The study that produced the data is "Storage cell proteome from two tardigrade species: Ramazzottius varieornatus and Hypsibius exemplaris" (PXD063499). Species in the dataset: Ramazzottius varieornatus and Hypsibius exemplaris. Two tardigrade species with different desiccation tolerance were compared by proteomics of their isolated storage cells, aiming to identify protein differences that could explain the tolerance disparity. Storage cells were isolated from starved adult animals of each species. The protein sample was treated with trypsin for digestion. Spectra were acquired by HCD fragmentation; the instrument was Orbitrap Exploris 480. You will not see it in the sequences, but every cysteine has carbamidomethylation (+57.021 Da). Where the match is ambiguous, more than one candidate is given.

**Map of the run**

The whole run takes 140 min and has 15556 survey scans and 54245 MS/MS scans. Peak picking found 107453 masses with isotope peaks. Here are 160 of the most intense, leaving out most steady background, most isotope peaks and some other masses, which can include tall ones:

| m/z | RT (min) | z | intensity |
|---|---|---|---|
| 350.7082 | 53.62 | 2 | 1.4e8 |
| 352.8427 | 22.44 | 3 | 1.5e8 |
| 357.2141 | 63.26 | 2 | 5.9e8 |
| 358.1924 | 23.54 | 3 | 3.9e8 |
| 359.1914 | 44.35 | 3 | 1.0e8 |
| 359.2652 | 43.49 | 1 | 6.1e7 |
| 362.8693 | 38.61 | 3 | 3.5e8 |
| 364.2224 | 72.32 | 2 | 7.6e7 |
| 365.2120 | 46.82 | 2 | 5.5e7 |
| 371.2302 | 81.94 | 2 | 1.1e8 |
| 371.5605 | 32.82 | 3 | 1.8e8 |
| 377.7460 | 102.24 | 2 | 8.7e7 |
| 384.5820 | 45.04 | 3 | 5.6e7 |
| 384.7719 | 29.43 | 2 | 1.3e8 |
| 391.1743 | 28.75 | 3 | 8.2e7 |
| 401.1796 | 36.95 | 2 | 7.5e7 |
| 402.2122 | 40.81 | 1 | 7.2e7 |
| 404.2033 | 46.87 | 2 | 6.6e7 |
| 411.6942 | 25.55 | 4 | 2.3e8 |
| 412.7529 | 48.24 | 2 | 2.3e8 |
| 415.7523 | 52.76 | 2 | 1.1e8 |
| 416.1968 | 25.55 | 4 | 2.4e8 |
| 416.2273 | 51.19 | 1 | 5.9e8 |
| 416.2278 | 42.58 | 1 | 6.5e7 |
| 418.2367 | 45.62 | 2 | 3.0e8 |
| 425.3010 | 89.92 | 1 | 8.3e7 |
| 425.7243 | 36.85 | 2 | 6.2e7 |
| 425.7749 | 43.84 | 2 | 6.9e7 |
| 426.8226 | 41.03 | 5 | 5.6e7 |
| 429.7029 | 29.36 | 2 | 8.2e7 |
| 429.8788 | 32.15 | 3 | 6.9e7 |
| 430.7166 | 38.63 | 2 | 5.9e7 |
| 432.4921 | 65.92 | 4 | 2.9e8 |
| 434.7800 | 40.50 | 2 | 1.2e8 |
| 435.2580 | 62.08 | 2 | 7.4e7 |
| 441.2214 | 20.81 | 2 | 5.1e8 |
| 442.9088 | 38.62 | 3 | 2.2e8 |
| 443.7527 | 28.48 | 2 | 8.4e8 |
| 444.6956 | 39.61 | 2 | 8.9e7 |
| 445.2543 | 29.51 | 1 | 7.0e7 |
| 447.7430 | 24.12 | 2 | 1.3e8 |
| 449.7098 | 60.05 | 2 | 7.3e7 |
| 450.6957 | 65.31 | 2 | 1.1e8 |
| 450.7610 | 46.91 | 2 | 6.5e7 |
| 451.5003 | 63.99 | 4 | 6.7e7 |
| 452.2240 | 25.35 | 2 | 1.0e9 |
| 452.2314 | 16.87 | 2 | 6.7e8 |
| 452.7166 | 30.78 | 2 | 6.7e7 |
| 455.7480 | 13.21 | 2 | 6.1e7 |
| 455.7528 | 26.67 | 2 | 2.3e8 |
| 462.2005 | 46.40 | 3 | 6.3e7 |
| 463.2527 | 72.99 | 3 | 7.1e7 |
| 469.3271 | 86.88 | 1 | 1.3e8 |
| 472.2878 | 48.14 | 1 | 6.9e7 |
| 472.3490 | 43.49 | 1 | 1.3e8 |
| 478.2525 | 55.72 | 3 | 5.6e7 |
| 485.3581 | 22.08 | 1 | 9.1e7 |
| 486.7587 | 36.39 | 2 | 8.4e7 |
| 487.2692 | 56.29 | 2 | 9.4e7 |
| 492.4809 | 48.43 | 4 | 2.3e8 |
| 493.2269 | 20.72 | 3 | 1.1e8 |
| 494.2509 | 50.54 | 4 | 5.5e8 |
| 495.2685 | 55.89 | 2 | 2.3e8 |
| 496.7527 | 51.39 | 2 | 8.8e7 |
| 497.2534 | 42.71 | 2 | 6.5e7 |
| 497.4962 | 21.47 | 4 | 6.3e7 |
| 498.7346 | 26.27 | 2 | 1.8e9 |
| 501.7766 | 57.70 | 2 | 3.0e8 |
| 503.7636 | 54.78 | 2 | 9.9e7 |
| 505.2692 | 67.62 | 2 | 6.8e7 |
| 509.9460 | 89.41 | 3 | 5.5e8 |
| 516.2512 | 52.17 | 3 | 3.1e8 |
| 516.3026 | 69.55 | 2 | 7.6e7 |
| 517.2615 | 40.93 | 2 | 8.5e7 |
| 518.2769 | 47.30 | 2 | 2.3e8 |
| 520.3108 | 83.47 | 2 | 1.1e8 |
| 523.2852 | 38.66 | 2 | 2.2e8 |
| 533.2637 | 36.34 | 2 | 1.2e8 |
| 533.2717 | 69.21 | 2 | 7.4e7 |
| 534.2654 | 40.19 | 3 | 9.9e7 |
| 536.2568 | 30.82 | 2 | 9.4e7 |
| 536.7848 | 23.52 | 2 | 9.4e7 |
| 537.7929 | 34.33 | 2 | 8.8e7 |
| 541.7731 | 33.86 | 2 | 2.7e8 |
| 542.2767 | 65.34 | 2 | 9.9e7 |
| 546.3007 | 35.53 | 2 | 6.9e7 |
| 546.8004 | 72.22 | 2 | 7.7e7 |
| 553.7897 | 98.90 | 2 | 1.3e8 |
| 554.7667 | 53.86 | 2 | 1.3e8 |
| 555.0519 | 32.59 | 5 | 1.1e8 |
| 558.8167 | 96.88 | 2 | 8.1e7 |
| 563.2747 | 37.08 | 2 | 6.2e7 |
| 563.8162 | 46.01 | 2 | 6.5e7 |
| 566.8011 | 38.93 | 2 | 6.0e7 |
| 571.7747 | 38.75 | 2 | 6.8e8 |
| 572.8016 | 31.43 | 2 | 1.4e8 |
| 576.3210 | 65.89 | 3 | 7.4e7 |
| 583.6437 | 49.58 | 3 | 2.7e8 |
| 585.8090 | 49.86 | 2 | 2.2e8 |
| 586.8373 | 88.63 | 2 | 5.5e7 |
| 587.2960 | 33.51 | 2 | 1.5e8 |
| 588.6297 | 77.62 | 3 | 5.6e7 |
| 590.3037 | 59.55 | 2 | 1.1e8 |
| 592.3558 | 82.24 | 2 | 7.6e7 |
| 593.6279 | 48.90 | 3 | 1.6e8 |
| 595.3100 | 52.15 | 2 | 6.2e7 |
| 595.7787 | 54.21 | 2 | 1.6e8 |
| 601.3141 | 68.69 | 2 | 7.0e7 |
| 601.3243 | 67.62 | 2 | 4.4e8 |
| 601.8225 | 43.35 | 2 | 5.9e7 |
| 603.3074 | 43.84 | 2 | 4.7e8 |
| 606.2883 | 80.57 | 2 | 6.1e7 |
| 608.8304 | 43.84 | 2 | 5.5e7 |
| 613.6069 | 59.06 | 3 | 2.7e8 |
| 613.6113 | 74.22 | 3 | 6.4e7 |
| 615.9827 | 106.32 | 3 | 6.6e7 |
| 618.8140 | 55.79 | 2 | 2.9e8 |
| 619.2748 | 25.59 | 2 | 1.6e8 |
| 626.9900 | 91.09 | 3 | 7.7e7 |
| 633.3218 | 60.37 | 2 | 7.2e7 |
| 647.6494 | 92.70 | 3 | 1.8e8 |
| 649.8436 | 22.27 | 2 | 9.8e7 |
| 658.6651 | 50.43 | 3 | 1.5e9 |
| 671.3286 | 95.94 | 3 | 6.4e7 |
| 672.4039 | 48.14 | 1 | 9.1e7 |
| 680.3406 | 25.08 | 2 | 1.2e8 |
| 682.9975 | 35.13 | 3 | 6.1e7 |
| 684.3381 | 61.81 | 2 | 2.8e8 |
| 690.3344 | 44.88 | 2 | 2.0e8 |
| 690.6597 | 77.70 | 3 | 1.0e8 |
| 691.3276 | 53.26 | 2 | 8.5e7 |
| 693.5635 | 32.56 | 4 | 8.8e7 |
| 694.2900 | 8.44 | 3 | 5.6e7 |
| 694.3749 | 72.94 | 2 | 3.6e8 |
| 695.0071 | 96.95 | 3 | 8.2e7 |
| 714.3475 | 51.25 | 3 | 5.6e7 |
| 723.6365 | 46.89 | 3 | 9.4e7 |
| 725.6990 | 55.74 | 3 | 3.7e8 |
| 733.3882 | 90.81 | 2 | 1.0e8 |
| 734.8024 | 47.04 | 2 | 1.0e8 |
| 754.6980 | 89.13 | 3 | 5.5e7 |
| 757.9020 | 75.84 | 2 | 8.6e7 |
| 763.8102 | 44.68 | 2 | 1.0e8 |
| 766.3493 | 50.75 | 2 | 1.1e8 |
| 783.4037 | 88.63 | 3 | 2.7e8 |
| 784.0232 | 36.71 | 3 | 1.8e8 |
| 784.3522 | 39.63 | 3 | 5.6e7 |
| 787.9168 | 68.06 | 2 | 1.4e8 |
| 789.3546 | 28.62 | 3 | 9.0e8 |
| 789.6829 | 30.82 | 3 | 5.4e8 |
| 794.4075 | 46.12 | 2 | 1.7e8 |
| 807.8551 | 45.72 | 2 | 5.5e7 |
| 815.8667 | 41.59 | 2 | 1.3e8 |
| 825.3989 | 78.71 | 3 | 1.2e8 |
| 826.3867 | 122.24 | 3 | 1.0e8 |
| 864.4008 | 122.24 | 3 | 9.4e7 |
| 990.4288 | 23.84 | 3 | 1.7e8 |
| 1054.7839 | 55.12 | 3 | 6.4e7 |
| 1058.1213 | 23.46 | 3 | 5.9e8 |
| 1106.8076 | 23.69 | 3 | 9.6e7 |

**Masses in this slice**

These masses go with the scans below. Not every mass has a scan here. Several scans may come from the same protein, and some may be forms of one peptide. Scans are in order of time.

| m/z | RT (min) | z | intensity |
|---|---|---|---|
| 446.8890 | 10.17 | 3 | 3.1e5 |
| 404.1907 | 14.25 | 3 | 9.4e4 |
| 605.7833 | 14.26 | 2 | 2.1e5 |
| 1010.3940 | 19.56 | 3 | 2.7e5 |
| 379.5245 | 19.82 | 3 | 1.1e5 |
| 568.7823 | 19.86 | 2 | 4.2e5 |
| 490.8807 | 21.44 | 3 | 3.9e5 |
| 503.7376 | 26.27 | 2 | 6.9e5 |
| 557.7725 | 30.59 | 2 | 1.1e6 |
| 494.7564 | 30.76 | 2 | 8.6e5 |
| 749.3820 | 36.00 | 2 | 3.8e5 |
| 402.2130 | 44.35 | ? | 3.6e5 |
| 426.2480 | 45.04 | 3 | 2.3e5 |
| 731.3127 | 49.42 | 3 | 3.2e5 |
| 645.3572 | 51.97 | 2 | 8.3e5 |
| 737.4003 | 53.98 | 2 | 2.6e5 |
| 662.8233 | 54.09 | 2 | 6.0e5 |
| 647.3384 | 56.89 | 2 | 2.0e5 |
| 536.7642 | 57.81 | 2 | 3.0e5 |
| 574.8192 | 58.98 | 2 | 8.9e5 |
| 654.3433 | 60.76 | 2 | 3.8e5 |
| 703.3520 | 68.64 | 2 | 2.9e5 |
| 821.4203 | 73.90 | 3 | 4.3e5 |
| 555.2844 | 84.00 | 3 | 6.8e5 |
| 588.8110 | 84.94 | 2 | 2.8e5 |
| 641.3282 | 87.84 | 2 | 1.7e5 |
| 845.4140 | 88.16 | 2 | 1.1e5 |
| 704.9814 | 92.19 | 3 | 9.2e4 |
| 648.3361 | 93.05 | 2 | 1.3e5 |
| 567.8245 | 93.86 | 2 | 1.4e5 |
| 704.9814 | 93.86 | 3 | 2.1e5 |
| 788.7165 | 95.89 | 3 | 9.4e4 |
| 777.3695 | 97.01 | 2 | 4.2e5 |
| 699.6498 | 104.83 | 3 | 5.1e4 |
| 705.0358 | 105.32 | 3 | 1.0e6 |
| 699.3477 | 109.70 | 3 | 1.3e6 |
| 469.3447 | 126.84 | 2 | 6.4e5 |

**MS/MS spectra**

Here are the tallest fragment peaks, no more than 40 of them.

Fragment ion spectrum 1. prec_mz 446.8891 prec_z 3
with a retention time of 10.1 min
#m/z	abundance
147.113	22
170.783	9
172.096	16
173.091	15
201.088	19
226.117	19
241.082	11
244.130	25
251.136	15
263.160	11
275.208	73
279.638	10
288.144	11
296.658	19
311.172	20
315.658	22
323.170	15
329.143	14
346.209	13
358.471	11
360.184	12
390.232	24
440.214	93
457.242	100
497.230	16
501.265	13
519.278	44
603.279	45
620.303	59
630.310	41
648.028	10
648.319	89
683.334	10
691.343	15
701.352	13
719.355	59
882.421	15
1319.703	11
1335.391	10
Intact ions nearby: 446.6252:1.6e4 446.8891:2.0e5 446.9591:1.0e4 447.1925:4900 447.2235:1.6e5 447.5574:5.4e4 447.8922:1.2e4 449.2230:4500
What it could be:
- KAEQYAEEDKK: very high, 99%
Source protein: HSP70-2 (RvY_04263-1, A0A1D1UUL7)
Peak assignments: {"y1": 147.113, "AE-CO internal": 173.091, "AE internal": 201.088, "DK internal": 244.130, "y4-H2O++": 251.136, "y2": 275.208, "b3-H2O": 311.172, "y5-H2O++": 315.658, "AEQ internal": 329.143, "y6++": 360.184, "y3": 390.232, "b4-NH3": 440.214, "b4": 457.242, "y8-NH3++": 497.230, "y4-H2O": 501.265, "y4": 519.278, "b5-NH3": 603.279, "b5": 620.303, "y5-H2O": 630.310, "y5": 648.319, "b6": 691.343, "y6-H2O": 701.352, "y6": 719.355, "y7": 882.421}

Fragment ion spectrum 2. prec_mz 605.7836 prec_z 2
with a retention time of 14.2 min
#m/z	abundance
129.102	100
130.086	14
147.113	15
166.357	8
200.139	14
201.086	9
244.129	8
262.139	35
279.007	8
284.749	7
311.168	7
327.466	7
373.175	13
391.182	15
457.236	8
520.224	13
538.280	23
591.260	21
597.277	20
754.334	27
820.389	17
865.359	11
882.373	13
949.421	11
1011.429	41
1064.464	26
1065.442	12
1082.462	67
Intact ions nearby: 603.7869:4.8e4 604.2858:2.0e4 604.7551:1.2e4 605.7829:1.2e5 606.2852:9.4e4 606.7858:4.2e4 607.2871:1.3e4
Against scan 1, this peptide measures about 128.09 Da lighter. The peaks in common include that scan's b4 and y1. Shifted by that mass: scan 1's y3 to 262.139 (y2 here), y4 to 391.182 (y3 here), y5 to 520.224 (y4 here), y6 to 591.260 (y5 here), y7 to 754.334 (y6 here).
What it could be:
- KAEQYAEEDK: very high, 99%
Source protein: HSP70-2 (RvY_04263-1, A0A1D1UUL7)
Peak assignments: {"y1-H2O": 129.102, "y1-NH3": 130.086, "y1": 147.113, "b2": 200.139, "AE internal": 201.086, "y2-H2O": 244.129, "y2": 262.139, "b3-H2O": 311.168, "y3-H2O": 373.175, "y3": 391.182, "b4": 457.236, "y4": 520.224, "y5": 591.260, "parent-NH3++": 597.277, "y6": 754.334, "b7": 820.389, "y7-NH3": 865.359, "y7": 882.373, "b8": 949.421, "y8": 1011.429, "b9": 1064.464, "y9-NH3": 1065.442, "y9": 1082.462}

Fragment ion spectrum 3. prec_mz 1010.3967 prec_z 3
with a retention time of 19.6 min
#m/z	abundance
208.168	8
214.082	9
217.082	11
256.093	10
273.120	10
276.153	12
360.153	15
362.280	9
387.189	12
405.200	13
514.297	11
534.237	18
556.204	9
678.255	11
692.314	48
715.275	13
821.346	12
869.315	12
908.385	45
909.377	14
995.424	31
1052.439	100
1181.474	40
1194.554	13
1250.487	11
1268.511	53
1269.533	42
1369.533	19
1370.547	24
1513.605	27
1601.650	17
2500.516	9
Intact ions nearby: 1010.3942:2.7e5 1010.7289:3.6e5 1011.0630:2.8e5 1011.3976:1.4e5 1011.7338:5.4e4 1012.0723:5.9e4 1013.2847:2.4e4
What it could be:
- SGQSGSSSSSSSSDNSSGSTSEGSSEGTEEEK: high, 90%
Source protein: HSP70-2 (RvY_04263-1, A0A1D1UUL7)
Peak assignments: {"SE internal": 217.082, "b3-NH3": 256.093, "b3": 273.120, "y2": 276.153, "b4": 360.153, "y3-H2O": 387.189, "y3": 405.200, "y4": 534.237, "y6": 692.314, "y7": 821.346, "y8": 908.385, "y9": 995.424, "y10": 1052.439, "y11": 1181.474, "y12-H2O": 1250.487, "y12": 1268.511, "y13": 1369.533, "y13 isotope": 1370.547, "y15": 1513.605}

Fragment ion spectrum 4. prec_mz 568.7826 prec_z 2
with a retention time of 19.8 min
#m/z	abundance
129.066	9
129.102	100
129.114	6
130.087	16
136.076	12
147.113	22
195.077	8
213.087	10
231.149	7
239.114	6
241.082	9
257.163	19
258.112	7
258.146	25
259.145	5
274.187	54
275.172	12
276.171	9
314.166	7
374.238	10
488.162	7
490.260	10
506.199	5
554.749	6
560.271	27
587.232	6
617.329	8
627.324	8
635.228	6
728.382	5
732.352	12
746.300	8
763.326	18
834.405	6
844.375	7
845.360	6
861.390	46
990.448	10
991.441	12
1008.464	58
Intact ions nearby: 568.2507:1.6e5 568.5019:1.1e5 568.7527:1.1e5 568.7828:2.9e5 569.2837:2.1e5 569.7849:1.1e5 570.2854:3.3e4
What it could be:
- KFEDNEVQK: very high, 99%
Source protein: HSP70-2 (RvY_04263-1, A0A1D1UUL7)
Peak assignments: {"y1-H2O": 129.102, "y1-NH3": 130.087, "y1": 147.113, "y2-H2O": 257.163, "y2-NH3": 258.146, "b2-NH3": 259.145, "y2": 275.172, "b2": 276.171, "y3": 374.238, "EDNE internal": 488.162, "parent-NH3++": 560.271, "y5": 617.329, "y6": 732.352, "b6-NH3": 746.300, "b6": 763.326, "b7-H2O": 844.375, "b7-NH3": 845.360, "y7": 861.390, "b8": 990.448, "y8-NH3": 991.441, "y8": 1008.464}

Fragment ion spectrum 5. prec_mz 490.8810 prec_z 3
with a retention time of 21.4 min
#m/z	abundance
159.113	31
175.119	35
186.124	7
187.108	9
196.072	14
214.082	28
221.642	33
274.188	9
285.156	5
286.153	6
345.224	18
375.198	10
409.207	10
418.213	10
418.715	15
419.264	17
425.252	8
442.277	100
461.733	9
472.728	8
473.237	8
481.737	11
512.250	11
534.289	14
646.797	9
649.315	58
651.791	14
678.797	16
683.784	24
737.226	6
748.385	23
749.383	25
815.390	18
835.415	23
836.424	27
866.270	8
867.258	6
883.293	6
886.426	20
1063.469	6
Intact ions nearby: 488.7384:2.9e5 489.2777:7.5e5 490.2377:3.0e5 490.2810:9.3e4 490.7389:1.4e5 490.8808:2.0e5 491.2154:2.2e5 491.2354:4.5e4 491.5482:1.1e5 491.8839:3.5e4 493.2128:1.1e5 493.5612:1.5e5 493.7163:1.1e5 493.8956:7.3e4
What it could be:
- NGM(+15.99)EHADEEPAVR: very high, 99%
Source protein: E1 ubiquitin-activating enzyme (RvY_18136-1, A0A1D1W4T1)
Peak assignments: {"y1": 175.119, "y4++": 221.642, "y2": 274.188, "y3": 345.224, "y4-NH3": 425.252, "y4": 442.277, "y9++": 512.250, "y12-CH4SO++": 646.797, "y12++": 678.797, "y7": 815.390, "b8-NH3": 883.293, "y8": 886.426}

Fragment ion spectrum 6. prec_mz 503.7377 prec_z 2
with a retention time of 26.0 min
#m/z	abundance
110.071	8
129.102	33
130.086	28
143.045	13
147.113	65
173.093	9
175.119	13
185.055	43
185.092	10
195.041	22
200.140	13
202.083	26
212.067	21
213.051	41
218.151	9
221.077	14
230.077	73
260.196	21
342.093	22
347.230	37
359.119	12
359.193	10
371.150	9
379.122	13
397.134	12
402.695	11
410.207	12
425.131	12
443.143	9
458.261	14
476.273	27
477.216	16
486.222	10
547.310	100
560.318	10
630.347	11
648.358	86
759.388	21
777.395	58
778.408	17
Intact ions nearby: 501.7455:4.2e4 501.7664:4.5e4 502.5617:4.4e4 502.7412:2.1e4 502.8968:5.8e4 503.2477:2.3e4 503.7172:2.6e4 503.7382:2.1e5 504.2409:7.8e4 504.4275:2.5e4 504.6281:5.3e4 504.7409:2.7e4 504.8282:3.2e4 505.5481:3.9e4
What it could be:
- DNETAESIK: very high, 99%
Source protein: HSP70-2 (RvY_04263-1, A0A1D1UUL7)
Peak assignments: {"y1-H2O": 129.102, "y1-NH3": 130.086, "y1": 147.113, "TA internal": 173.093, "a2": 202.083, "b2-H2O": 212.067, "b2-NH3": 213.051, "b2": 230.077, "y2": 260.196, "b3-NH3": 342.093, "y3": 347.230, "b3": 359.119, "b4-NH3": 443.143, "y4-H2O": 458.261, "y4": 476.273, "y5": 547.310, "y6-H2O": 630.347, "y6": 648.358, "y7-H2O": 759.388, "y7": 777.395}

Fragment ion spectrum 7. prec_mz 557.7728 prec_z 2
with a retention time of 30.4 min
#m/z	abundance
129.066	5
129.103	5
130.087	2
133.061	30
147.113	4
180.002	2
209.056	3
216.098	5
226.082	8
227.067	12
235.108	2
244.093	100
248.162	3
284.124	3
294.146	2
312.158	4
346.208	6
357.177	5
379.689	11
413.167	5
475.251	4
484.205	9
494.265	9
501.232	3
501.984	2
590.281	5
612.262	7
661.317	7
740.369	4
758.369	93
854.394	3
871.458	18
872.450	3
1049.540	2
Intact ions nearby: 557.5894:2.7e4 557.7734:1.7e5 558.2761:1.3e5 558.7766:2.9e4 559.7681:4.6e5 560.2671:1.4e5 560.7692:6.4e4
What it could be:
- DQLPADEAQK: very high, 99%
Source protein: HSP70-2 (RvY_04263-1, A0A1D1UUL7)
Peak assignments: {"y1-H2O": 129.103, "y1-NH3": 130.087, "y1": 147.113, "a2": 216.098, "b2-H2O": 226.082, "b2-NH3": 227.067, "b2": 244.093, "PAD internal": 284.124, "y3": 346.208, "b3": 357.177, "y7++": 379.689, "PADE internal": 413.167, "y4": 475.251, "PADEA internal": 484.205, "y5": 590.281, "PADEAQ internal": 612.262, "y6": 661.317, "y7": 758.369, "y8": 871.458}

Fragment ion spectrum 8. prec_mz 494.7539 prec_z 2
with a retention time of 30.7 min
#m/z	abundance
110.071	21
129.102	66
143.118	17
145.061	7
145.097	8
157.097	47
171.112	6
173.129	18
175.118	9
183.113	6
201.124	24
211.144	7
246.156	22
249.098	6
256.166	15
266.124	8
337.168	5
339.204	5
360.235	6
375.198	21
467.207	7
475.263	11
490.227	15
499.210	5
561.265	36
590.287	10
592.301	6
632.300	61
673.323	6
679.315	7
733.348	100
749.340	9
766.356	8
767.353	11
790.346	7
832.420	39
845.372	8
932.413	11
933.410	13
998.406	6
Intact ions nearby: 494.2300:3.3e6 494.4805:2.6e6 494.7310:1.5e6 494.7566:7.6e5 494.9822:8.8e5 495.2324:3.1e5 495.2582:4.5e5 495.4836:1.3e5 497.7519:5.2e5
What it could be:
- GVVTAADEAR: high, 90%
Source protein: E1 ubiquitin-activating enzyme (RvY_18136-1, A0A1D1W4T1)
Peak assignments: {"a2": 129.102, "b2": 157.097, "VT-CO internal": 173.129, "y1": 175.118, "VT-H2O internal": 183.113, "VT internal": 201.124, "y2": 246.156, "b3": 256.166, "b4-H2O": 339.204, "y3": 375.198, "y4": 490.227, "y5": 561.265, "y6": 632.300, "y7": 733.348, "y8": 832.420}

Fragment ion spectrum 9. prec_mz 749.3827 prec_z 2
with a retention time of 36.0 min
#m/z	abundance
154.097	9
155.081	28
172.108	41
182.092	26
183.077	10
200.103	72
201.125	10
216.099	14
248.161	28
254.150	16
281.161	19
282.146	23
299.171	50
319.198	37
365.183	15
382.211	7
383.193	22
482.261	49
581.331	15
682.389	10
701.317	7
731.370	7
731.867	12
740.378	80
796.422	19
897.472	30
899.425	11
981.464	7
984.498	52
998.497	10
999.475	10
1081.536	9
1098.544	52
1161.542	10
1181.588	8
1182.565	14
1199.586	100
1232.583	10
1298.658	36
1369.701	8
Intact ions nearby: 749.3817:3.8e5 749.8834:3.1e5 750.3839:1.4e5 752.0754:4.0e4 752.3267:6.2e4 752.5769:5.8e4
What it could be:
- QAVTNSTNTVYATK: very high, 99%
Source protein: HSP70-2 (RvY_04263-1, A0A1D1UUL7)
Peak assignments: {"a2": 172.108, "b2-H2O": 182.092, "b2-NH3": 183.077, "b2": 200.103, "VT internal": 201.125, "TN internal": 216.099, "y2": 248.161, "b3-H2O": 281.161, "b3-NH3": 282.146, "b3": 299.171, "y3": 319.198, "b4-H2O": 382.211, "b4-NH3": 383.193, "y4": 482.261, "y5": 581.331, "parent-H2O++": 740.378, "y7": 796.422, "y8": 897.472, "b9-H2O": 899.425, "y9": 984.498, "b10-H2O": 998.497, "b10-NH3": 999.475, "y10": 1098.544, "y11-H2O": 1181.588, "y11-NH3": 1182.565, "y11": 1199.586, "b12-H2O": 1232.583, "y12": 1298.658, "y13": 1369.701}

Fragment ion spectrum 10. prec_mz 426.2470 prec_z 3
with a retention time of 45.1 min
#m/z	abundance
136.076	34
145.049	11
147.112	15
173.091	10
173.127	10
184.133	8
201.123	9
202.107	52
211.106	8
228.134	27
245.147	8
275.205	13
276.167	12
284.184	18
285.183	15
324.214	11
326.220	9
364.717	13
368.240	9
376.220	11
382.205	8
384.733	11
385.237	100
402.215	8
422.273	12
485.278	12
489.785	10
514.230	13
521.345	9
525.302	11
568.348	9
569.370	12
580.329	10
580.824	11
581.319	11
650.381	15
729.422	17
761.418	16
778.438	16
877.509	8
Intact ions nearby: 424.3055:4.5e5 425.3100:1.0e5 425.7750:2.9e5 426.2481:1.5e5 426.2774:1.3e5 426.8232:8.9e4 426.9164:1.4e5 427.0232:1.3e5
What it could be:
- VQATVQEVFKK: very high, 99%
Source protein: HSP70-2 (RvY_04263-1, A0A1D1UUL7)
Peak assignments: {"y1": 147.112, "b2-NH3": 211.106, "b2": 228.134, "y2": 275.205, "b4-H2O": 382.205, "y3": 422.273, "y8++": 489.785, "y4": 521.345, "y9++": 525.302, "y10-H2O++": 580.329, "y10-NH3++": 580.824, "y5": 650.381, "y6-NH3": 761.418, "y6": 778.438, "y7": 877.509}

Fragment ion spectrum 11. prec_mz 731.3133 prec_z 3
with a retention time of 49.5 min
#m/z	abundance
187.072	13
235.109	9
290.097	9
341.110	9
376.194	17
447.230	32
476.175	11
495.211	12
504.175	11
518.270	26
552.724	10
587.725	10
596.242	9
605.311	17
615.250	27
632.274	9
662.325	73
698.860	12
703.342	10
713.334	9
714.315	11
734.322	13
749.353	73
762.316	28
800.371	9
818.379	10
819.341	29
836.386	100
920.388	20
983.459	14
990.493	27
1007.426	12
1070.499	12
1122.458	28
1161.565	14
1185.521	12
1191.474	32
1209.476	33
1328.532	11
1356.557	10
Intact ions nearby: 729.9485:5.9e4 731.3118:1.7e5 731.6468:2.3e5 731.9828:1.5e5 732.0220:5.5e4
What it could be:
- DRDNNFGTSDSFSSGSAASNR: very high, 99%
Source protein: Uncharacterized protein (RvY_12670-1, A0A1D1VKB3)
Peak assignments: {"SF internal": 235.109, "SDS internal": 290.097, "y3": 376.194, "y4": 447.230, "b9-H2O++": 495.211, "y5": 518.270, "b10-H2O++": 552.724, "b11-H2O++": 596.242, "y6": 605.311, "b5": 615.250, "y7": 662.325, "a6": 734.322, "y8": 749.353, "b6": 762.316, "y9-H2O": 818.379, "b7": 819.341, "y9": 836.386, "b8": 920.388, "y10": 983.459, "b9": 1007.426, "y11": 1070.499, "b10": 1122.458, "y12": 1185.521, "b11-H2O": 1191.474, "b11": 1209.476, "b12": 1356.557}

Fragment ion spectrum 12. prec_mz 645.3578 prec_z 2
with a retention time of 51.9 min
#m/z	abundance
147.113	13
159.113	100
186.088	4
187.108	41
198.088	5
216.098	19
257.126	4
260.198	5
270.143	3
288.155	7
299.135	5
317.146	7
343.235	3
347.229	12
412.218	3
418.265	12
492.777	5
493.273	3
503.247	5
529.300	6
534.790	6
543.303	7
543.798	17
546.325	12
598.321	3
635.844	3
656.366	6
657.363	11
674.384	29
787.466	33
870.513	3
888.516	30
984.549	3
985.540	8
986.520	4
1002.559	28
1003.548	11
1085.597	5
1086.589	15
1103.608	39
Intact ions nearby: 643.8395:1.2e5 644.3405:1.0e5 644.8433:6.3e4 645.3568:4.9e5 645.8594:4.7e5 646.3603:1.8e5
What it could be:
- SVTNTLQQASLK: very high, 99%
Source protein: HSP70-2 (RvY_04263-1, A0A1D1UUL7)
Peak assignments: {"y1": 147.113, "a2": 159.113, "b2": 187.108, "TN-H2O internal": 198.088, "TN internal": 216.098, "QQ internal": 257.126, "y2": 260.198, "b3-H2O": 270.143, "b3": 288.155, "TNT-H2O internal": 299.135, "TNT internal": 317.146, "y3": 347.229, "y4": 418.265, "y9-H2O++": 492.777, "y9-NH3++": 493.273, "b5": 503.247, "y5-NH3": 529.300, "y10-H2O++": 543.303, "y10-NH3++": 543.798, "y5": 546.325, "b6-H2O": 598.321, "y6-NH3": 657.363, "y6": 674.384, "y7": 787.466, "y8-H2O": 870.513, "y8": 888.516, "y9-H2O": 984.549, "y9-NH3": 985.540, "y9": 1002.559, "y10-H2O": 1085.597, "y10-NH3": 1086.589, "y10": 1103.608}

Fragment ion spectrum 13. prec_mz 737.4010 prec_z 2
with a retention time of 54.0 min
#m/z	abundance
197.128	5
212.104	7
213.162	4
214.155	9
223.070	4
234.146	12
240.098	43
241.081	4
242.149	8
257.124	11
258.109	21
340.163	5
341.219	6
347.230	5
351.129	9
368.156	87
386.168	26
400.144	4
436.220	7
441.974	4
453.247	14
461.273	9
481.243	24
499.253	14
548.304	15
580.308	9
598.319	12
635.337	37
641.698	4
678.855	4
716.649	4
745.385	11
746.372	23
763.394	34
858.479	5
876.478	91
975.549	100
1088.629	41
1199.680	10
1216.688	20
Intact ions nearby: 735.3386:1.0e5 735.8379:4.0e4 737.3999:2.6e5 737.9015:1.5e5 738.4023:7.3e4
What it could be:
- EQQIVIQSSGGLSK: very high, 99%
Source protein: HSP70-2 (RvY_04263-1, A0A1D1UUL7)
Peak assignments: {"IV internal": 213.162, "QI-CO internal": 214.155, "y2": 234.146, "b2-H2O": 240.098, "b2-NH3": 241.081, "QI internal": 242.149, "QQ internal": 257.124, "b2": 258.109, "QIV internal": 341.219, "y3": 347.230, "b3-H2O": 368.156, "b3": 386.168, "y5": 461.273, "b4-H2O": 481.243, "b4": 499.253, "y6": 548.304, "b5-H2O": 580.308, "b5": 598.319, "y7": 635.337, "y8-H2O": 745.385, "y8-NH3": 746.372, "y8": 763.394, "y9-H2O": 858.479, "y9": 876.478, "y10": 975.549, "y11": 1088.629, "y12-NH3": 1199.680, "y12": 1216.688}

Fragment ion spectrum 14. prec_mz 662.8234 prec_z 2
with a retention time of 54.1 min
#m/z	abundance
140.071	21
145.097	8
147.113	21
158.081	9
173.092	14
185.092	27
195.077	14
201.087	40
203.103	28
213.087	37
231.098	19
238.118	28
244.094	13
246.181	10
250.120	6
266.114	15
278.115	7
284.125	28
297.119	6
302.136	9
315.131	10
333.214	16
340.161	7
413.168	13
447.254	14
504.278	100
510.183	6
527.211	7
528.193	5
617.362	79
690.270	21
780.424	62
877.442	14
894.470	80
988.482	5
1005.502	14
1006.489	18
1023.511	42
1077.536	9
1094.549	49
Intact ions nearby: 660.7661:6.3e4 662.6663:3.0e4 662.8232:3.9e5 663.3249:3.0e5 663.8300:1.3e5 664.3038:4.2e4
What it could be:
- ETAENYLGNSVK: very high, 99%
Source protein: HSP70-2 (RvY_04263-1, A0A1D1UUL7)
Peak assignments: {"TA-CO internal": 145.097, "y1": 147.113, "TA internal": 173.092, "AE internal": 201.087, "a2": 203.103, "b2-H2O": 213.087, "b2": 231.098, "EN internal": 244.094, "y2": 246.181, "NY-CO internal": 250.120, "NY internal": 278.115, "b3-H2O": 284.125, "AEN-H2O internal": 297.119, "b3": 302.136, "AEN internal": 315.131, "y3": 333.214, "b4-H2O": 413.168, "y4": 447.254, "y5": 504.278, "b5-H2O": 527.211, "b5-NH3": 528.193, "y6": 617.362, "b6-H2O": 690.270, "y7": 780.424, "y8-NH3": 877.442, "y8": 894.470, "y9-H2O": 1005.502, "y9-NH3": 1006.489, "y9": 1023.511, "y10": 1094.549}

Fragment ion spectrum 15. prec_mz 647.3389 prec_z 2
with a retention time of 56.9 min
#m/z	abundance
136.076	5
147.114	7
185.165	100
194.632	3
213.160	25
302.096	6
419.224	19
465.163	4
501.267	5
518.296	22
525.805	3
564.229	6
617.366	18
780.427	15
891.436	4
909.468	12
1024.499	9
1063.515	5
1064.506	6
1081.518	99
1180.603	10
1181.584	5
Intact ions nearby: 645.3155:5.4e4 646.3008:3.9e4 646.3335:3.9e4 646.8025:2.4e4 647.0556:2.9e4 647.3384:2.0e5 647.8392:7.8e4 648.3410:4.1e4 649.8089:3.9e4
What it could be:
- LVGDEYVVNGTK: very high, 99%
Source protein: Short-chain specific acyl-CoA dehydrogenase, mitochondrial (RvY_15940-1, A0A1D1VWP6)
Peak assignments: {"Imm-Y": 136.076, "y1": 147.114, "a2": 185.165, "b2": 213.160, "y4": 419.224, "GDEY internal": 465.163, "y5-NH3": 501.267, "y5": 518.296, "y6": 617.366, "y7": 780.427, "y8": 909.468, "y9": 1024.499, "y10-H2O": 1063.515, "y10-NH3": 1064.506, "y10": 1081.518, "y11": 1180.603}

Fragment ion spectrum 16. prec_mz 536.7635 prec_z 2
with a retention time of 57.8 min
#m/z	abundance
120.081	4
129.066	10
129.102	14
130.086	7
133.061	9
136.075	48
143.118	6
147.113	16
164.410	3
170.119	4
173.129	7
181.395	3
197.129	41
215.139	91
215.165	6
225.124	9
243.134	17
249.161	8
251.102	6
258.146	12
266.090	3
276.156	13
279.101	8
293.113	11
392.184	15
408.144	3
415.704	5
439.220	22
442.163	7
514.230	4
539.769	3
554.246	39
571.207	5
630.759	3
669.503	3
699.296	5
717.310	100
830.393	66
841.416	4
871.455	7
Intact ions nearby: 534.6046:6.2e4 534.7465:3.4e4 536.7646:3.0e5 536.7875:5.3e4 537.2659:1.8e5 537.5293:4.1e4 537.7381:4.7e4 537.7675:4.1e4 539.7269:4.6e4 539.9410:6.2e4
What it could be:
- EIIYDYEK: low, 50%
- EILYDYEK: low, 50%
I/L variants: identical fragment masses.
Source protein: Serine hydroxymethyltransferase (RvY_16010-1, A0A1D1VWY1)
Peak assignments, taking the likeliest candidate: {"y1-H2O": 129.102, "y1-NH3": 130.086, "Imm-Y": 136.075, "y1": 147.113, "a2": 215.139, "b2-H2O": 225.124, "b2": 243.134, "y2-H2O": 258.146, "y2": 276.156, "YE internal": 293.113, "IYD internal": 392.184, "DYE internal": 408.144, "y6++": 415.704, "y3": 439.220, "YDY internal": 442.163, "y4": 554.246, "YDYE internal": 571.207, "y5-H2O": 699.296, "y5": 717.310, "y6": 830.393}

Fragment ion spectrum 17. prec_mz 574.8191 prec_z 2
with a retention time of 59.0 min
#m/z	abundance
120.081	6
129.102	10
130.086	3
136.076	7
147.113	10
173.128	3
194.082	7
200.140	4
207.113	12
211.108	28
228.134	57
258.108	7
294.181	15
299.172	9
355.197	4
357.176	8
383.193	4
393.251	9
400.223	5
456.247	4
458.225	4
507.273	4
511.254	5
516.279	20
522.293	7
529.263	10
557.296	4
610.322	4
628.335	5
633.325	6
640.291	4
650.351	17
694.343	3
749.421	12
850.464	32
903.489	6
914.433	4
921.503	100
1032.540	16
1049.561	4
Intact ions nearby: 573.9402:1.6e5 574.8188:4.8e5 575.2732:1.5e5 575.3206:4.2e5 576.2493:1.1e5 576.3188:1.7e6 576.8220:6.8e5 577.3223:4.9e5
Compared with scan 10, the neutral mass is about 128.10 Da lighter. Shared peaks include scan 10's b2 and y1. Moved by the same mass: that scan's y3 to 294.181 (y2 here), y4 to 393.251 (y3 here), y5 to 522.293 (y4 here), y6 to 650.351 (y5 here), y7 to 749.421 (y6 here).
What it could be:
- VQATVQEVFK: very high, 99%
Source protein: HSP70-2 (RvY_04263-1, A0A1D1UUL7)
Peak assignments: {"Imm-F": 120.081, "y1-H2O": 129.102, "y1-NH3": 130.086, "y1": 147.113, "a2": 200.140, "b2-NH3": 211.108, "b2": 228.134, "QE internal": 258.108, "y2": 294.181, "b3": 299.172, "VQE internal": 357.176, "b4-NH3": 383.193, "y3": 393.251, "b4": 400.223, "VQEV internal": 456.247, "TVQE internal": 458.225, "y9-H2O++": 516.279, "y4": 522.293, "b6-NH3": 610.322, "y5-NH3": 633.325, "y5": 650.351, "y6": 749.421, "y7": 850.464, "y8-H2O": 903.489, "y8": 921.503, "y9-NH3": 1032.540, "y9": 1049.561}

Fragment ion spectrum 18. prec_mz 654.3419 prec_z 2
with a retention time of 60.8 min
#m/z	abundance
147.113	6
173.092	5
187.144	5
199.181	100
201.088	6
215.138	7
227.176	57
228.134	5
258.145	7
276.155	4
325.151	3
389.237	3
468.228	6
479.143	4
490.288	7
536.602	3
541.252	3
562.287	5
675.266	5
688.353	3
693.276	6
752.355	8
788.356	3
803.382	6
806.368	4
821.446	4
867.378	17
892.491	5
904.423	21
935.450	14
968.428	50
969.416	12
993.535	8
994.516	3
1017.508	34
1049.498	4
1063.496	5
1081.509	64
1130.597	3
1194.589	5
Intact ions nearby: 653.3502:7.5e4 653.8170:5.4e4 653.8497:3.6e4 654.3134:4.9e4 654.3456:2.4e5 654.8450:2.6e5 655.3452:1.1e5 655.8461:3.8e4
What it could be:
- IIITDM(+15.99)DTIEK: very high, 99%
Source protein: E1 ubiquitin-activating enzyme (RvY_18136-1, A0A1D1W4T1)
Peak assignments: {"y1": 147.113, "IT-CO internal": 187.144, "a2": 199.181, "IT internal": 215.138, "b2": 227.176, "y2-H2O": 258.145, "y2": 276.155, "y3": 389.237, "TDM(+15.99)D internal": 479.143, "y4": 490.288, "y9++": 541.252, "y6-CH4SO": 688.353, "y6": 752.355, "y7-CH4SO": 803.382, "y7": 867.378, "y8-CH4SO": 904.423, "y8": 968.428, "y9-CH4SO": 1017.508, "y9-H2O": 1063.496, "y9": 1081.509, "y10-CH4SO": 1130.597, "y10": 1194.589}

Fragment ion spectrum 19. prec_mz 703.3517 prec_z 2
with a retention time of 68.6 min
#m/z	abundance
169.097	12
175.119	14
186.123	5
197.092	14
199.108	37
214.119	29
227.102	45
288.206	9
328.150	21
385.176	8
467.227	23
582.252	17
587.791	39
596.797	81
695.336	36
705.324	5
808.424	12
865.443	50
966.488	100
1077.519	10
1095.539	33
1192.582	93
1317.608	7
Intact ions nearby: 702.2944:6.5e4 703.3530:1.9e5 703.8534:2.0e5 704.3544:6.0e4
What it could be:
- VNPETGIIDYER: very high, 99%
Source protein: Serine hydroxymethyltransferase (RvY_16010-1, A0A1D1VWY1)
Peak assignments: {"y1": 175.119, "a2": 186.123, "b2-NH3": 197.092, "PE-CO internal": 199.108, "b2": 214.119, "PE internal": 227.102, "PET internal": 328.150, "PETG internal": 385.176, "y3": 467.227, "y4": 582.252, "y10-H2O++": 587.791, "y10++": 596.797, "y5": 695.336, "y6": 808.424, "y7": 865.443, "y8": 966.488, "y9-H2O": 1077.519, "y9": 1095.539, "y10": 1192.582}

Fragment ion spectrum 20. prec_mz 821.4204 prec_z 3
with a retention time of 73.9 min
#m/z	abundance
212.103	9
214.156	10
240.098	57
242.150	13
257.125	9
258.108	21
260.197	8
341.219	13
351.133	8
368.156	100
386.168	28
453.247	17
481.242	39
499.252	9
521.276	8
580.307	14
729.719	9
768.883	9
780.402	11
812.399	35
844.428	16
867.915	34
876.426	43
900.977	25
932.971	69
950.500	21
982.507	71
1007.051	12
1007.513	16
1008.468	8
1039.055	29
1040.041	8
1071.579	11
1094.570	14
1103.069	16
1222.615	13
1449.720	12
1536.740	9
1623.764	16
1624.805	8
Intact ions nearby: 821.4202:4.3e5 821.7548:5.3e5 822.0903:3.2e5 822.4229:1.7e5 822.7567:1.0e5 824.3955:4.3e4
Compared with scan 13, this peptide measures about 988.45 Da heavier. Recurring here: scan 13's b2, b3 and b4. Shifted by that mass: that scan's y5 to 1449.720 (y13 here).
What it could be:
- EQQIVIQSSGGLSKDEIENM(+15.99)IK: very high, 99%
Source protein: HSP70-2 (RvY_04263-1, A0A1D1UUL7)
Peak assignments: {"QI-CO internal": 214.156, "b2-H2O": 240.098, "QI internal": 242.150, "QQ internal": 257.125, "b2": 258.108, "y2": 260.197, "QIV internal": 341.219, "b3-H2O": 368.156, "b3": 386.168, "b4-H2O": 481.242, "b4": 499.252, "y4": 521.276, "b5-H2O": 580.307, "y14++": 768.883, "y15-CH4SO++": 780.402, "y15++": 812.399, "y16-CH4SO++": 844.428, "y16-NH3++": 867.915, "y16++": 876.426, "y17-CH4SO++": 900.977, "y17++": 932.971, "y18-CH4SO++": 950.500, "y18++": 982.507, "y19-CH4SO++": 1007.051, "y19++": 1039.055, "y20-NH3++": 1094.570, "y20++": 1103.069, "y13": 1449.720}

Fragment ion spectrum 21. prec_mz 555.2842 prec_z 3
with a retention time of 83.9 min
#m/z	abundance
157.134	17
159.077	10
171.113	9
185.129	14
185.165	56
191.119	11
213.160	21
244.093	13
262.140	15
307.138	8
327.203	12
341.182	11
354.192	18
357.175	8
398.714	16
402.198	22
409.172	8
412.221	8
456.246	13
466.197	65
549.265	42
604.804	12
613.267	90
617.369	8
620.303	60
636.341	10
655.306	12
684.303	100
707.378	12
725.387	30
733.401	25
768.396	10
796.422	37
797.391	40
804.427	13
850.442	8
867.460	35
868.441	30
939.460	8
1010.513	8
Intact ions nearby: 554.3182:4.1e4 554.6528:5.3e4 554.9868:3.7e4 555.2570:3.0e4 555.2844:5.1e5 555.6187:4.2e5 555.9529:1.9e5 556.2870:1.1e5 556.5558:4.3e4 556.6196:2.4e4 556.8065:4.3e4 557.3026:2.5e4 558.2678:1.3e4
What it could be:
- VINEPTAAALAFGM(+15.99)DK: very high, 99%
Source protein: HSP70-2 (RvY_04263-1, A0A1D1UUL7)
Peak assignments: {"AL-CO internal": 157.134, "AL internal": 185.129, "a2": 185.165, "b2": 213.160, "NE internal": 244.093, "y2": 262.140, "y5++": 307.138, "b3": 327.203, "PTAA internal": 341.182, "INE internal": 357.175, "y4-CH4SO": 402.198, "y3": 409.172, "PTAAA internal": 412.221, "b4": 456.246, "y4": 466.197, "y5-CH4SO": 549.265, "y12++": 604.804, "y5": 613.267, "y6-CH4SO": 620.303, "b6-H2O": 636.341, "y6": 684.303, "b7-H2O": 707.378, "b7": 725.387, "b8": 796.422, "y7": 797.391, "y8-CH4SO": 804.427, "b9-NH3": 850.442, "b9": 867.460, "y9": 939.460}

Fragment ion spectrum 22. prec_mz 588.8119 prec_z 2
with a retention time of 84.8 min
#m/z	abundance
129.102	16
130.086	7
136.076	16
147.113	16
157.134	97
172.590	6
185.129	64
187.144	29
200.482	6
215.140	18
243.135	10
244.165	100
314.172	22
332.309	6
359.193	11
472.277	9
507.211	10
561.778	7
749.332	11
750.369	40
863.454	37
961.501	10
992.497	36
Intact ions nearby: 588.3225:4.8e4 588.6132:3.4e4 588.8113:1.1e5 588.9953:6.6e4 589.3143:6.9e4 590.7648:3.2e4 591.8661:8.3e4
What it could be:
- ALELYDLDPK: very high, 99%
Source protein: Serine hydroxymethyltransferase (RvY_16010-1, A0A1D1VWY1)
Peak assignments: {"y1-H2O": 129.102, "y1-NH3": 130.086, "Imm-Y": 136.076, "y1": 147.113, "a2": 157.134, "b2": 185.129, "LE-CO internal": 215.140, "LE internal": 243.135, "y2": 244.165, "b3": 314.172, "y3": 359.193, "y4": 472.277, "YDLD internal": 507.211, "y6": 750.369, "y7": 863.454, "y8": 992.497}

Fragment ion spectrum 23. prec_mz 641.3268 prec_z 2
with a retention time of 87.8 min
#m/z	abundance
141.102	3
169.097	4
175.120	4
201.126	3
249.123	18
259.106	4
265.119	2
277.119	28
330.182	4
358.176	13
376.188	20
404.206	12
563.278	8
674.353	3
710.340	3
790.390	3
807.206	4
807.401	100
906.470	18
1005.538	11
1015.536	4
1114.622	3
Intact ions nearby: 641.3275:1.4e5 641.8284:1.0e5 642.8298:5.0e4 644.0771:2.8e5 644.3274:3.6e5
What it could be:
- EFVVPFTTGER: very high, 99%
Source protein: Short-chain specific acyl-CoA dehydrogenase, mitochondrial (RvY_15940-1, A0A1D1VWP6)
Peak assignments: {"y1": 175.120, "a2": 249.123, "b2-H2O": 259.106, "b2": 277.119, "b3-H2O": 358.176, "b3": 376.188, "y7++": 404.206, "y5": 563.278, "y7": 807.401, "y8": 906.470, "y9": 1005.538}

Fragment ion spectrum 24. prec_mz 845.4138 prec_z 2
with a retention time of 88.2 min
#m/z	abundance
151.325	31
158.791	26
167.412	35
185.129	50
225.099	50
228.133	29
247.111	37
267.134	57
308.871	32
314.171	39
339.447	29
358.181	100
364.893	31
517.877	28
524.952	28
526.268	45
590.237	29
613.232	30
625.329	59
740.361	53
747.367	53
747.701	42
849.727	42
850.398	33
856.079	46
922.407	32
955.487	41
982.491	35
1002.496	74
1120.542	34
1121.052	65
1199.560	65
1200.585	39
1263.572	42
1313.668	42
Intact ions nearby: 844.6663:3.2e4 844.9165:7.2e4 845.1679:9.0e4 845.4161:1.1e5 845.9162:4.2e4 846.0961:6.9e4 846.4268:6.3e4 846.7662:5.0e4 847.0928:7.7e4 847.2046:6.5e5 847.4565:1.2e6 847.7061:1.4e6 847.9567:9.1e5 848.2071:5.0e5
What it could be:
- LAELNM(+15.99)YVDVTSYR: high, 95%
Source protein: E1 ubiquitin-activating enzyme (RvY_18136-1, A0A1D1W4T1)
Peak assignments: {"b2": 185.129, "b3": 314.171, "y4": 526.268, "y5": 625.329, "y6": 740.361, "y8": 1002.496, "y10": 1263.572}

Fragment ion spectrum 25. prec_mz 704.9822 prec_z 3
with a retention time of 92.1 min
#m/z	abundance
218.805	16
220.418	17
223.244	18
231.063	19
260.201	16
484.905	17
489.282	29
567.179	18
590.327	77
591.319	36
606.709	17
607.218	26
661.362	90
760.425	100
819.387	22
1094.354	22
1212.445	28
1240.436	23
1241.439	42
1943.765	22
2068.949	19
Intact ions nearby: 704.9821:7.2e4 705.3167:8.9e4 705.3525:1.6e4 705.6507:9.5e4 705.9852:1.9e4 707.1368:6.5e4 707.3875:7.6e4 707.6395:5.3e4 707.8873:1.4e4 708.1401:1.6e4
What it could be:
- DDDSNFHM(+15.99)DFIVATSNLR: high, 90%
Source protein: E1 ubiquitin-activating enzyme (RvY_18136-1, A0A1D1W4T1)
Peak assignments: {"b2": 231.063, "y4": 489.282, "y5": 590.327, "y6": 661.362, "y7": 760.425, "b10": 1240.436}

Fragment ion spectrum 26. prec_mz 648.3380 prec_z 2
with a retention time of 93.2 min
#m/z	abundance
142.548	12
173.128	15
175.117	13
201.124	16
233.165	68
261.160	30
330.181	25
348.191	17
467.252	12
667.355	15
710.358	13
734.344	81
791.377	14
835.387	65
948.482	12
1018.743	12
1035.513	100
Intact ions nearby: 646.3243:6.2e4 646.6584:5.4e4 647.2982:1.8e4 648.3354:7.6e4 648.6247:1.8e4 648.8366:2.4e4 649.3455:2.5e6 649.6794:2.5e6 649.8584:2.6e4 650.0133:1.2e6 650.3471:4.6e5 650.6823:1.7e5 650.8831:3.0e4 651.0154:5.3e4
What it could be:
- FLSITPEAFDR: high, 90%
Source protein: Uncharacterized protein (RvY_08284-1, A0A1D1V814)
Peak assignments: {"LS-CO internal": 173.128, "y1": 175.117, "LS internal": 201.124, "a2": 233.165, "b2": 261.160, "b3-H2O": 330.181, "b3": 348.191, "y6": 734.344, "y7": 835.387, "y8": 948.482, "y9": 1035.513}

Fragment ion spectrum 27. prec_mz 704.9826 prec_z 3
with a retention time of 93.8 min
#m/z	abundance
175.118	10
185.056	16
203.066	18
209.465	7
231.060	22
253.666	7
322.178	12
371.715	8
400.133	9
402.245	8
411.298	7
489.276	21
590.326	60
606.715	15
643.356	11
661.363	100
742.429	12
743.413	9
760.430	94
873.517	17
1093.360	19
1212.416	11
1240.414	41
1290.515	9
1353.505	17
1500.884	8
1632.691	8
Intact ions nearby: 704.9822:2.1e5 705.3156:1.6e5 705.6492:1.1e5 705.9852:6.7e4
Same precursor as scan 25, but 2 min later. Recurring here: scan 25's b2, b10, y4, y5, y6 and y7.
What it could be:
- DDDSNFHM(+15.99)DFIVATSNLR: very high, 99%
Source protein: E1 ubiquitin-activating enzyme (RvY_18136-1, A0A1D1W4T1)
Peak assignments: {"y1": 175.118, "a2": 203.066, "b2": 231.060, "y6-H2O++": 322.178, "y7-H2O++": 371.715, "y3": 402.245, "y4": 489.276, "y5": 590.326, "y6-H2O": 643.356, "y6": 661.363, "y7-H2O": 742.429, "y7-NH3": 743.413, "y7": 760.430, "y8": 873.517, "b9": 1093.360, "b10": 1240.414, "b11": 1353.505}

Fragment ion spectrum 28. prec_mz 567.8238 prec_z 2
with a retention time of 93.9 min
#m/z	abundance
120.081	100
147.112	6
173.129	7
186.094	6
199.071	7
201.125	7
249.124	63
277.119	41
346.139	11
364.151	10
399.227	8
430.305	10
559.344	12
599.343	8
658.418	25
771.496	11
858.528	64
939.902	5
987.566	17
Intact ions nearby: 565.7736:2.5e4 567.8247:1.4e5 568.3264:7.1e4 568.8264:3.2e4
What it could be:
- FESIVEGLIK: very high, 99%
Source protein: HSP70-2 (RvY_04263-1, A0A1D1UUL7)
Peak assignments: {"Imm-F": 120.081, "y1": 147.112, "SI-CO internal": 173.129, "SI internal": 201.125, "a2": 249.124, "b2": 277.119, "b3-H2O": 346.139, "b3": 364.151, "y4": 430.305, "y5": 559.344, "y6": 658.418, "y7": 771.496, "y8": 858.528, "y9": 987.566}

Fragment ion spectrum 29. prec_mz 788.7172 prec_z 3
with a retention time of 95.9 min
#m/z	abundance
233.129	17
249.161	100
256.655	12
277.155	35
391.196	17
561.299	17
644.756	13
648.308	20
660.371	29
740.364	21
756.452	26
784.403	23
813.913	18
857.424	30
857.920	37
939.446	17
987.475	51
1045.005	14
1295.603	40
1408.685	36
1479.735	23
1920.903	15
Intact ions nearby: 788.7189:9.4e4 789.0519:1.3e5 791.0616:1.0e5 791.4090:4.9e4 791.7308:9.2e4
What it could be:
- YINPYSFAIGDTTHYSPYVR: high, 90%
Source protein: E1 ubiquitin-activating enzyme (RvY_18136-1, A0A1D1W4T1)
Peak assignments: {"a2": 249.161, "b2": 277.155, "b3": 391.196, "y11++": 648.308, "y13++": 740.364, "y6": 784.403, "y14++": 813.913, "y15++": 857.424, "y15++ isotope": 857.920, "y17++": 987.475, "y11": 1295.603, "y12": 1408.685, "y13": 1479.735}

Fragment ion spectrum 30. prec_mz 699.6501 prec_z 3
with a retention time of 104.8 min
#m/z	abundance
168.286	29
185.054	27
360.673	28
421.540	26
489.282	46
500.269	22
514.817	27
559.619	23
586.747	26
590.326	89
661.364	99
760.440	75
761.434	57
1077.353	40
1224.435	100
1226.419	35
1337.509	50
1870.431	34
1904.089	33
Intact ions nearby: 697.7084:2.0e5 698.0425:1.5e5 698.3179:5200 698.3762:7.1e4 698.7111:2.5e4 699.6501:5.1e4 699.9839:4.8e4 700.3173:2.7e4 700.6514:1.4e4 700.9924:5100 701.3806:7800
Relative to scan 25, this peptide measures about 16.00 Da lighter. Shared peaks include scan 25's y4, y5, y6 and y7. Moved by the same mass: scan 25's b10 to 1224.435.
What it could be:
- DDDSNFHMDFIVATSNLR: high, 90%
Source protein: E1 ubiquitin-activating enzyme (RvY_18136-1, A0A1D1W4T1)
Peak assignments: {"y4": 489.282, "y5": 590.326, "y6": 661.364, "y7": 760.440, "b9": 1077.353, "b10": 1224.435, "b11": 1337.509}

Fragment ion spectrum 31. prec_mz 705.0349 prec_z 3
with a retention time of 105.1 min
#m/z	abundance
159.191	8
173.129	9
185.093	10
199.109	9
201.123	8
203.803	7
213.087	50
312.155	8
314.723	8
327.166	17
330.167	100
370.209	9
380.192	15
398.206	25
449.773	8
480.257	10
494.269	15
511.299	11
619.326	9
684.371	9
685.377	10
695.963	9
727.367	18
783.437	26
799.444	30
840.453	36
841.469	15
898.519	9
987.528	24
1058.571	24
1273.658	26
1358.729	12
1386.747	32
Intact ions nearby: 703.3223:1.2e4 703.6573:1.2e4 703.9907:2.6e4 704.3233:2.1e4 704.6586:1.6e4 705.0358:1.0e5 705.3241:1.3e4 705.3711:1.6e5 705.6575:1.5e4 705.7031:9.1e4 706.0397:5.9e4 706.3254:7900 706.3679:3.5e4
What it could be:
- ALREDVVGFASQLPTAGAPDV: high, 90%
Source protein: Serine hydroxymethyltransferase (RvY_16010-1, A0A1D1VWY1)
Peak assignments: {"PD-CO internal": 185.093, "PT internal": 199.109, "PD internal": 213.087, "y3-H2O": 312.155, "PTAG internal": 327.166, "y3": 330.167, "PTAGA internal": 398.206, "b9++": 494.269, "b6": 684.371, "y8": 727.367, "b7": 783.437, "b8": 840.453, "b9": 987.528, "b10": 1058.571, "b12": 1273.658, "b13": 1386.747}

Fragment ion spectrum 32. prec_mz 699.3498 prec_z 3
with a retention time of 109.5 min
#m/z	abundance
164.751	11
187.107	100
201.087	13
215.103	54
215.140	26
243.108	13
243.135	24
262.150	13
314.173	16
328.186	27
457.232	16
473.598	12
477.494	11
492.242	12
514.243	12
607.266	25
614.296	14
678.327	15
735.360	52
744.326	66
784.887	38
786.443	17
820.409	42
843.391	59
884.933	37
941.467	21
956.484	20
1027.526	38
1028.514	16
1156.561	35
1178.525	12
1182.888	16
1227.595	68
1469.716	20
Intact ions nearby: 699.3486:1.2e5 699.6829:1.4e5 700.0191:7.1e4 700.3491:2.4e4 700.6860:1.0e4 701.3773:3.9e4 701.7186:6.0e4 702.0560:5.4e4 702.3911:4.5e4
What it could be:
- DVIEAVNQAEAIVHDTESR: very high, 99%
Source protein: HSP70-2 (RvY_04263-1, A0A1D1UUL7)
Peak assignments: {"a2": 187.107, "EA internal": 201.087, "b2": 215.103, "IE-CO internal": 215.140, "NQ internal": 243.108, "IE internal": 243.135, "y2": 262.150, "IEA internal": 314.173, "b3": 328.186, "b4": 457.232, "y4": 492.242, "y5": 607.266, "y11++": 614.296, "y12++": 678.327, "y13++": 735.360, "y6": 744.326, "y14++": 784.887, "y15++": 820.409, "y7": 843.391, "y16++": 884.933, "y17++": 941.467, "y8": 956.484, "y9": 1027.526, "y10": 1156.561, "y11": 1227.595, "y13": 1469.716}

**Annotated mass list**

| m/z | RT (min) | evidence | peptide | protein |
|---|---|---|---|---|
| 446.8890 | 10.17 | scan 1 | KAEQYAEEDKK | HSP70-2 (A0A1D1UUL7) |
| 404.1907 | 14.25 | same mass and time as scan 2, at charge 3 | KAEQYAEEDK | HSP70-2 (A0A1D1UUL7) |
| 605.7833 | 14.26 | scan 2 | KAEQYAEEDK | HSP70-2 (A0A1D1UUL7) |
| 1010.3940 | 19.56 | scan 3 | SGQSGSSSSSSSSDNSSGSTSEGSSEGTEEEK | HSP70-2 (A0A1D1UUL7) |
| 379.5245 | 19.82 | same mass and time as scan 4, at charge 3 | KFEDNEVQK | HSP70-2 (A0A1D1UUL7) |
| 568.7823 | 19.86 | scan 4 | KFEDNEVQK | HSP70-2 (A0A1D1UUL7) |
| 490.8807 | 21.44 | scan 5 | NGM(+15.99)EHADEEPAVR | E1 ubiquitin-activating enzyme (A0A1D1W4T1) |
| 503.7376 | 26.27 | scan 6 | DNETAESIK | HSP70-2 (A0A1D1UUL7) |
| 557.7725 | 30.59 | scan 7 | DQLPADEAQK | HSP70-2 (A0A1D1UUL7) |
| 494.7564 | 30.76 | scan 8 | GVVTAADEAR | E1 ubiquitin-activating enzyme (A0A1D1W4T1) |
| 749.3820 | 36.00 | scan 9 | QAVTNSTNTVYATK | HSP70-2 (A0A1D1UUL7) |
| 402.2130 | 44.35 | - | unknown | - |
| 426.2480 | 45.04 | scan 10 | VQATVQEVFKK | HSP70-2 (A0A1D1UUL7) |
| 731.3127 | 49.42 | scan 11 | DRDNNFGTSDSFSSGSAASNR | Uncharacterized protein (A0A1D1VKB3) |
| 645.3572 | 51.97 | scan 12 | SVTNTLQQASLK | HSP70-2 (A0A1D1UUL7) |
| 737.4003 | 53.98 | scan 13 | EQQIVIQSSGGLSK | HSP70-2 (A0A1D1UUL7) |
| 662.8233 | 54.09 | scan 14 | ETAENYLGNSVK | HSP70-2 (A0A1D1UUL7) |
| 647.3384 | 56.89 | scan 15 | LVGDEYVVNGTK | Short-chain specific acyl-CoA dehydrogenase, mitochondrial (A0A1D1VWP6) |
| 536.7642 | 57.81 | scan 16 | EIIYDYEK (I or L uncertain) | Serine hydroxymethyltransferase (A0A1D1VWY1) |
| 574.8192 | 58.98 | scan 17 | VQATVQEVFK | HSP70-2 (A0A1D1UUL7) |
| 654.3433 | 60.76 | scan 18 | IIITDM(+15.99)DTIEK | E1 ubiquitin-activating enzyme (A0A1D1W4T1) |
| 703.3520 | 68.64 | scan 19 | VNPETGIIDYER | Serine hydroxymethyltransferase (A0A1D1VWY1) |
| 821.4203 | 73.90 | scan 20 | EQQIVIQSSGGLSKDEIENM(+15.99)IK | HSP70-2 (A0A1D1UUL7) |
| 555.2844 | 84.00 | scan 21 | VINEPTAAALAFGM(+15.99)DK | HSP70-2 (A0A1D1UUL7) |
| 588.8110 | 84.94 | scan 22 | ALELYDLDPK | Serine hydroxymethyltransferase (A0A1D1VWY1) |
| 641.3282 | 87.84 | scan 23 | EFVVPFTTGER | Short-chain specific acyl-CoA dehydrogenase, mitochondrial (A0A1D1VWP6) |
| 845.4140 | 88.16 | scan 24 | LAELNM(+15.99)YVDVTSYR | E1 ubiquitin-activating enzyme (A0A1D1W4T1) |
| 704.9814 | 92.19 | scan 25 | DDDSNFHM(+15.99)DFIVATSNLR | E1 ubiquitin-activating enzyme (A0A1D1W4T1) |
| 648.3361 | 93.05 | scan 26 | FLSITPEAFDR | Uncharacterized protein (A0A1D1V814) |
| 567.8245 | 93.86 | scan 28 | FESIVEGLIK | HSP70-2 (A0A1D1UUL7) |
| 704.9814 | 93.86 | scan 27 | DDDSNFHM(+15.99)DFIVATSNLR | E1 ubiquitin-activating enzyme (A0A1D1W4T1) |
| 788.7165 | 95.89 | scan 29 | YINPYSFAIGDTTHYSPYVR | E1 ubiquitin-activating enzyme (A0A1D1W4T1) |
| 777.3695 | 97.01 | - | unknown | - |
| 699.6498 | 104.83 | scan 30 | DDDSNFHMDFIVATSNLR | E1 ubiquitin-activating enzyme (A0A1D1W4T1) |
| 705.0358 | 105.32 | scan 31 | ALREDVVGFASQLPTAGAPDV | Serine hydroxymethyltransferase (A0A1D1VWY1) |
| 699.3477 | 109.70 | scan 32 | DVIEAVNQAEAIVHDTESR | HSP70-2 (A0A1D1UUL7) |
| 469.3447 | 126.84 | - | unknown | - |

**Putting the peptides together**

- Scans 1, 2, 3, 4, 6, 7, 9, 10, 12, 13, 14, 17, 20, 21, 28 and 32: 16 peptides of HSP70-2 (RvY_04263-1, A0A1D1UUL7). These scans cover residues 99-112, 118-126, 167-178, 210-225, 342-351, 386-396, 533-565, 568-586, 592-601, 617-637 and 651-682 of its 688 residues.
- Scans 5, 8, 18, 24, 25, 27, 29 and 30: 6 peptides of E1 ubiquitin-activating enzyme (RvY_18136-1, A0A1D1W4T1). These scans cover residues 83-95, 205-218, 300-309, 340-359, 587-597 and 947-964 of its 1160 residues.
- Scans 15 and 23: 2 peptides of Short-chain specific acyl-CoA dehydrogenase, mitochondrial (RvY_15940-1, A0A1D1VWP6). These scans cover residues 144-154 and 178-189 of its 419 residues.
- Scans 16, 19, 22 and 31: 4 peptides of Serine hydroxymethyltransferase (RvY_16010-1, A0A1D1VWY1). These scans cover residues 134-143, 208-219, 317-324 and 499-519 of its 519 residues.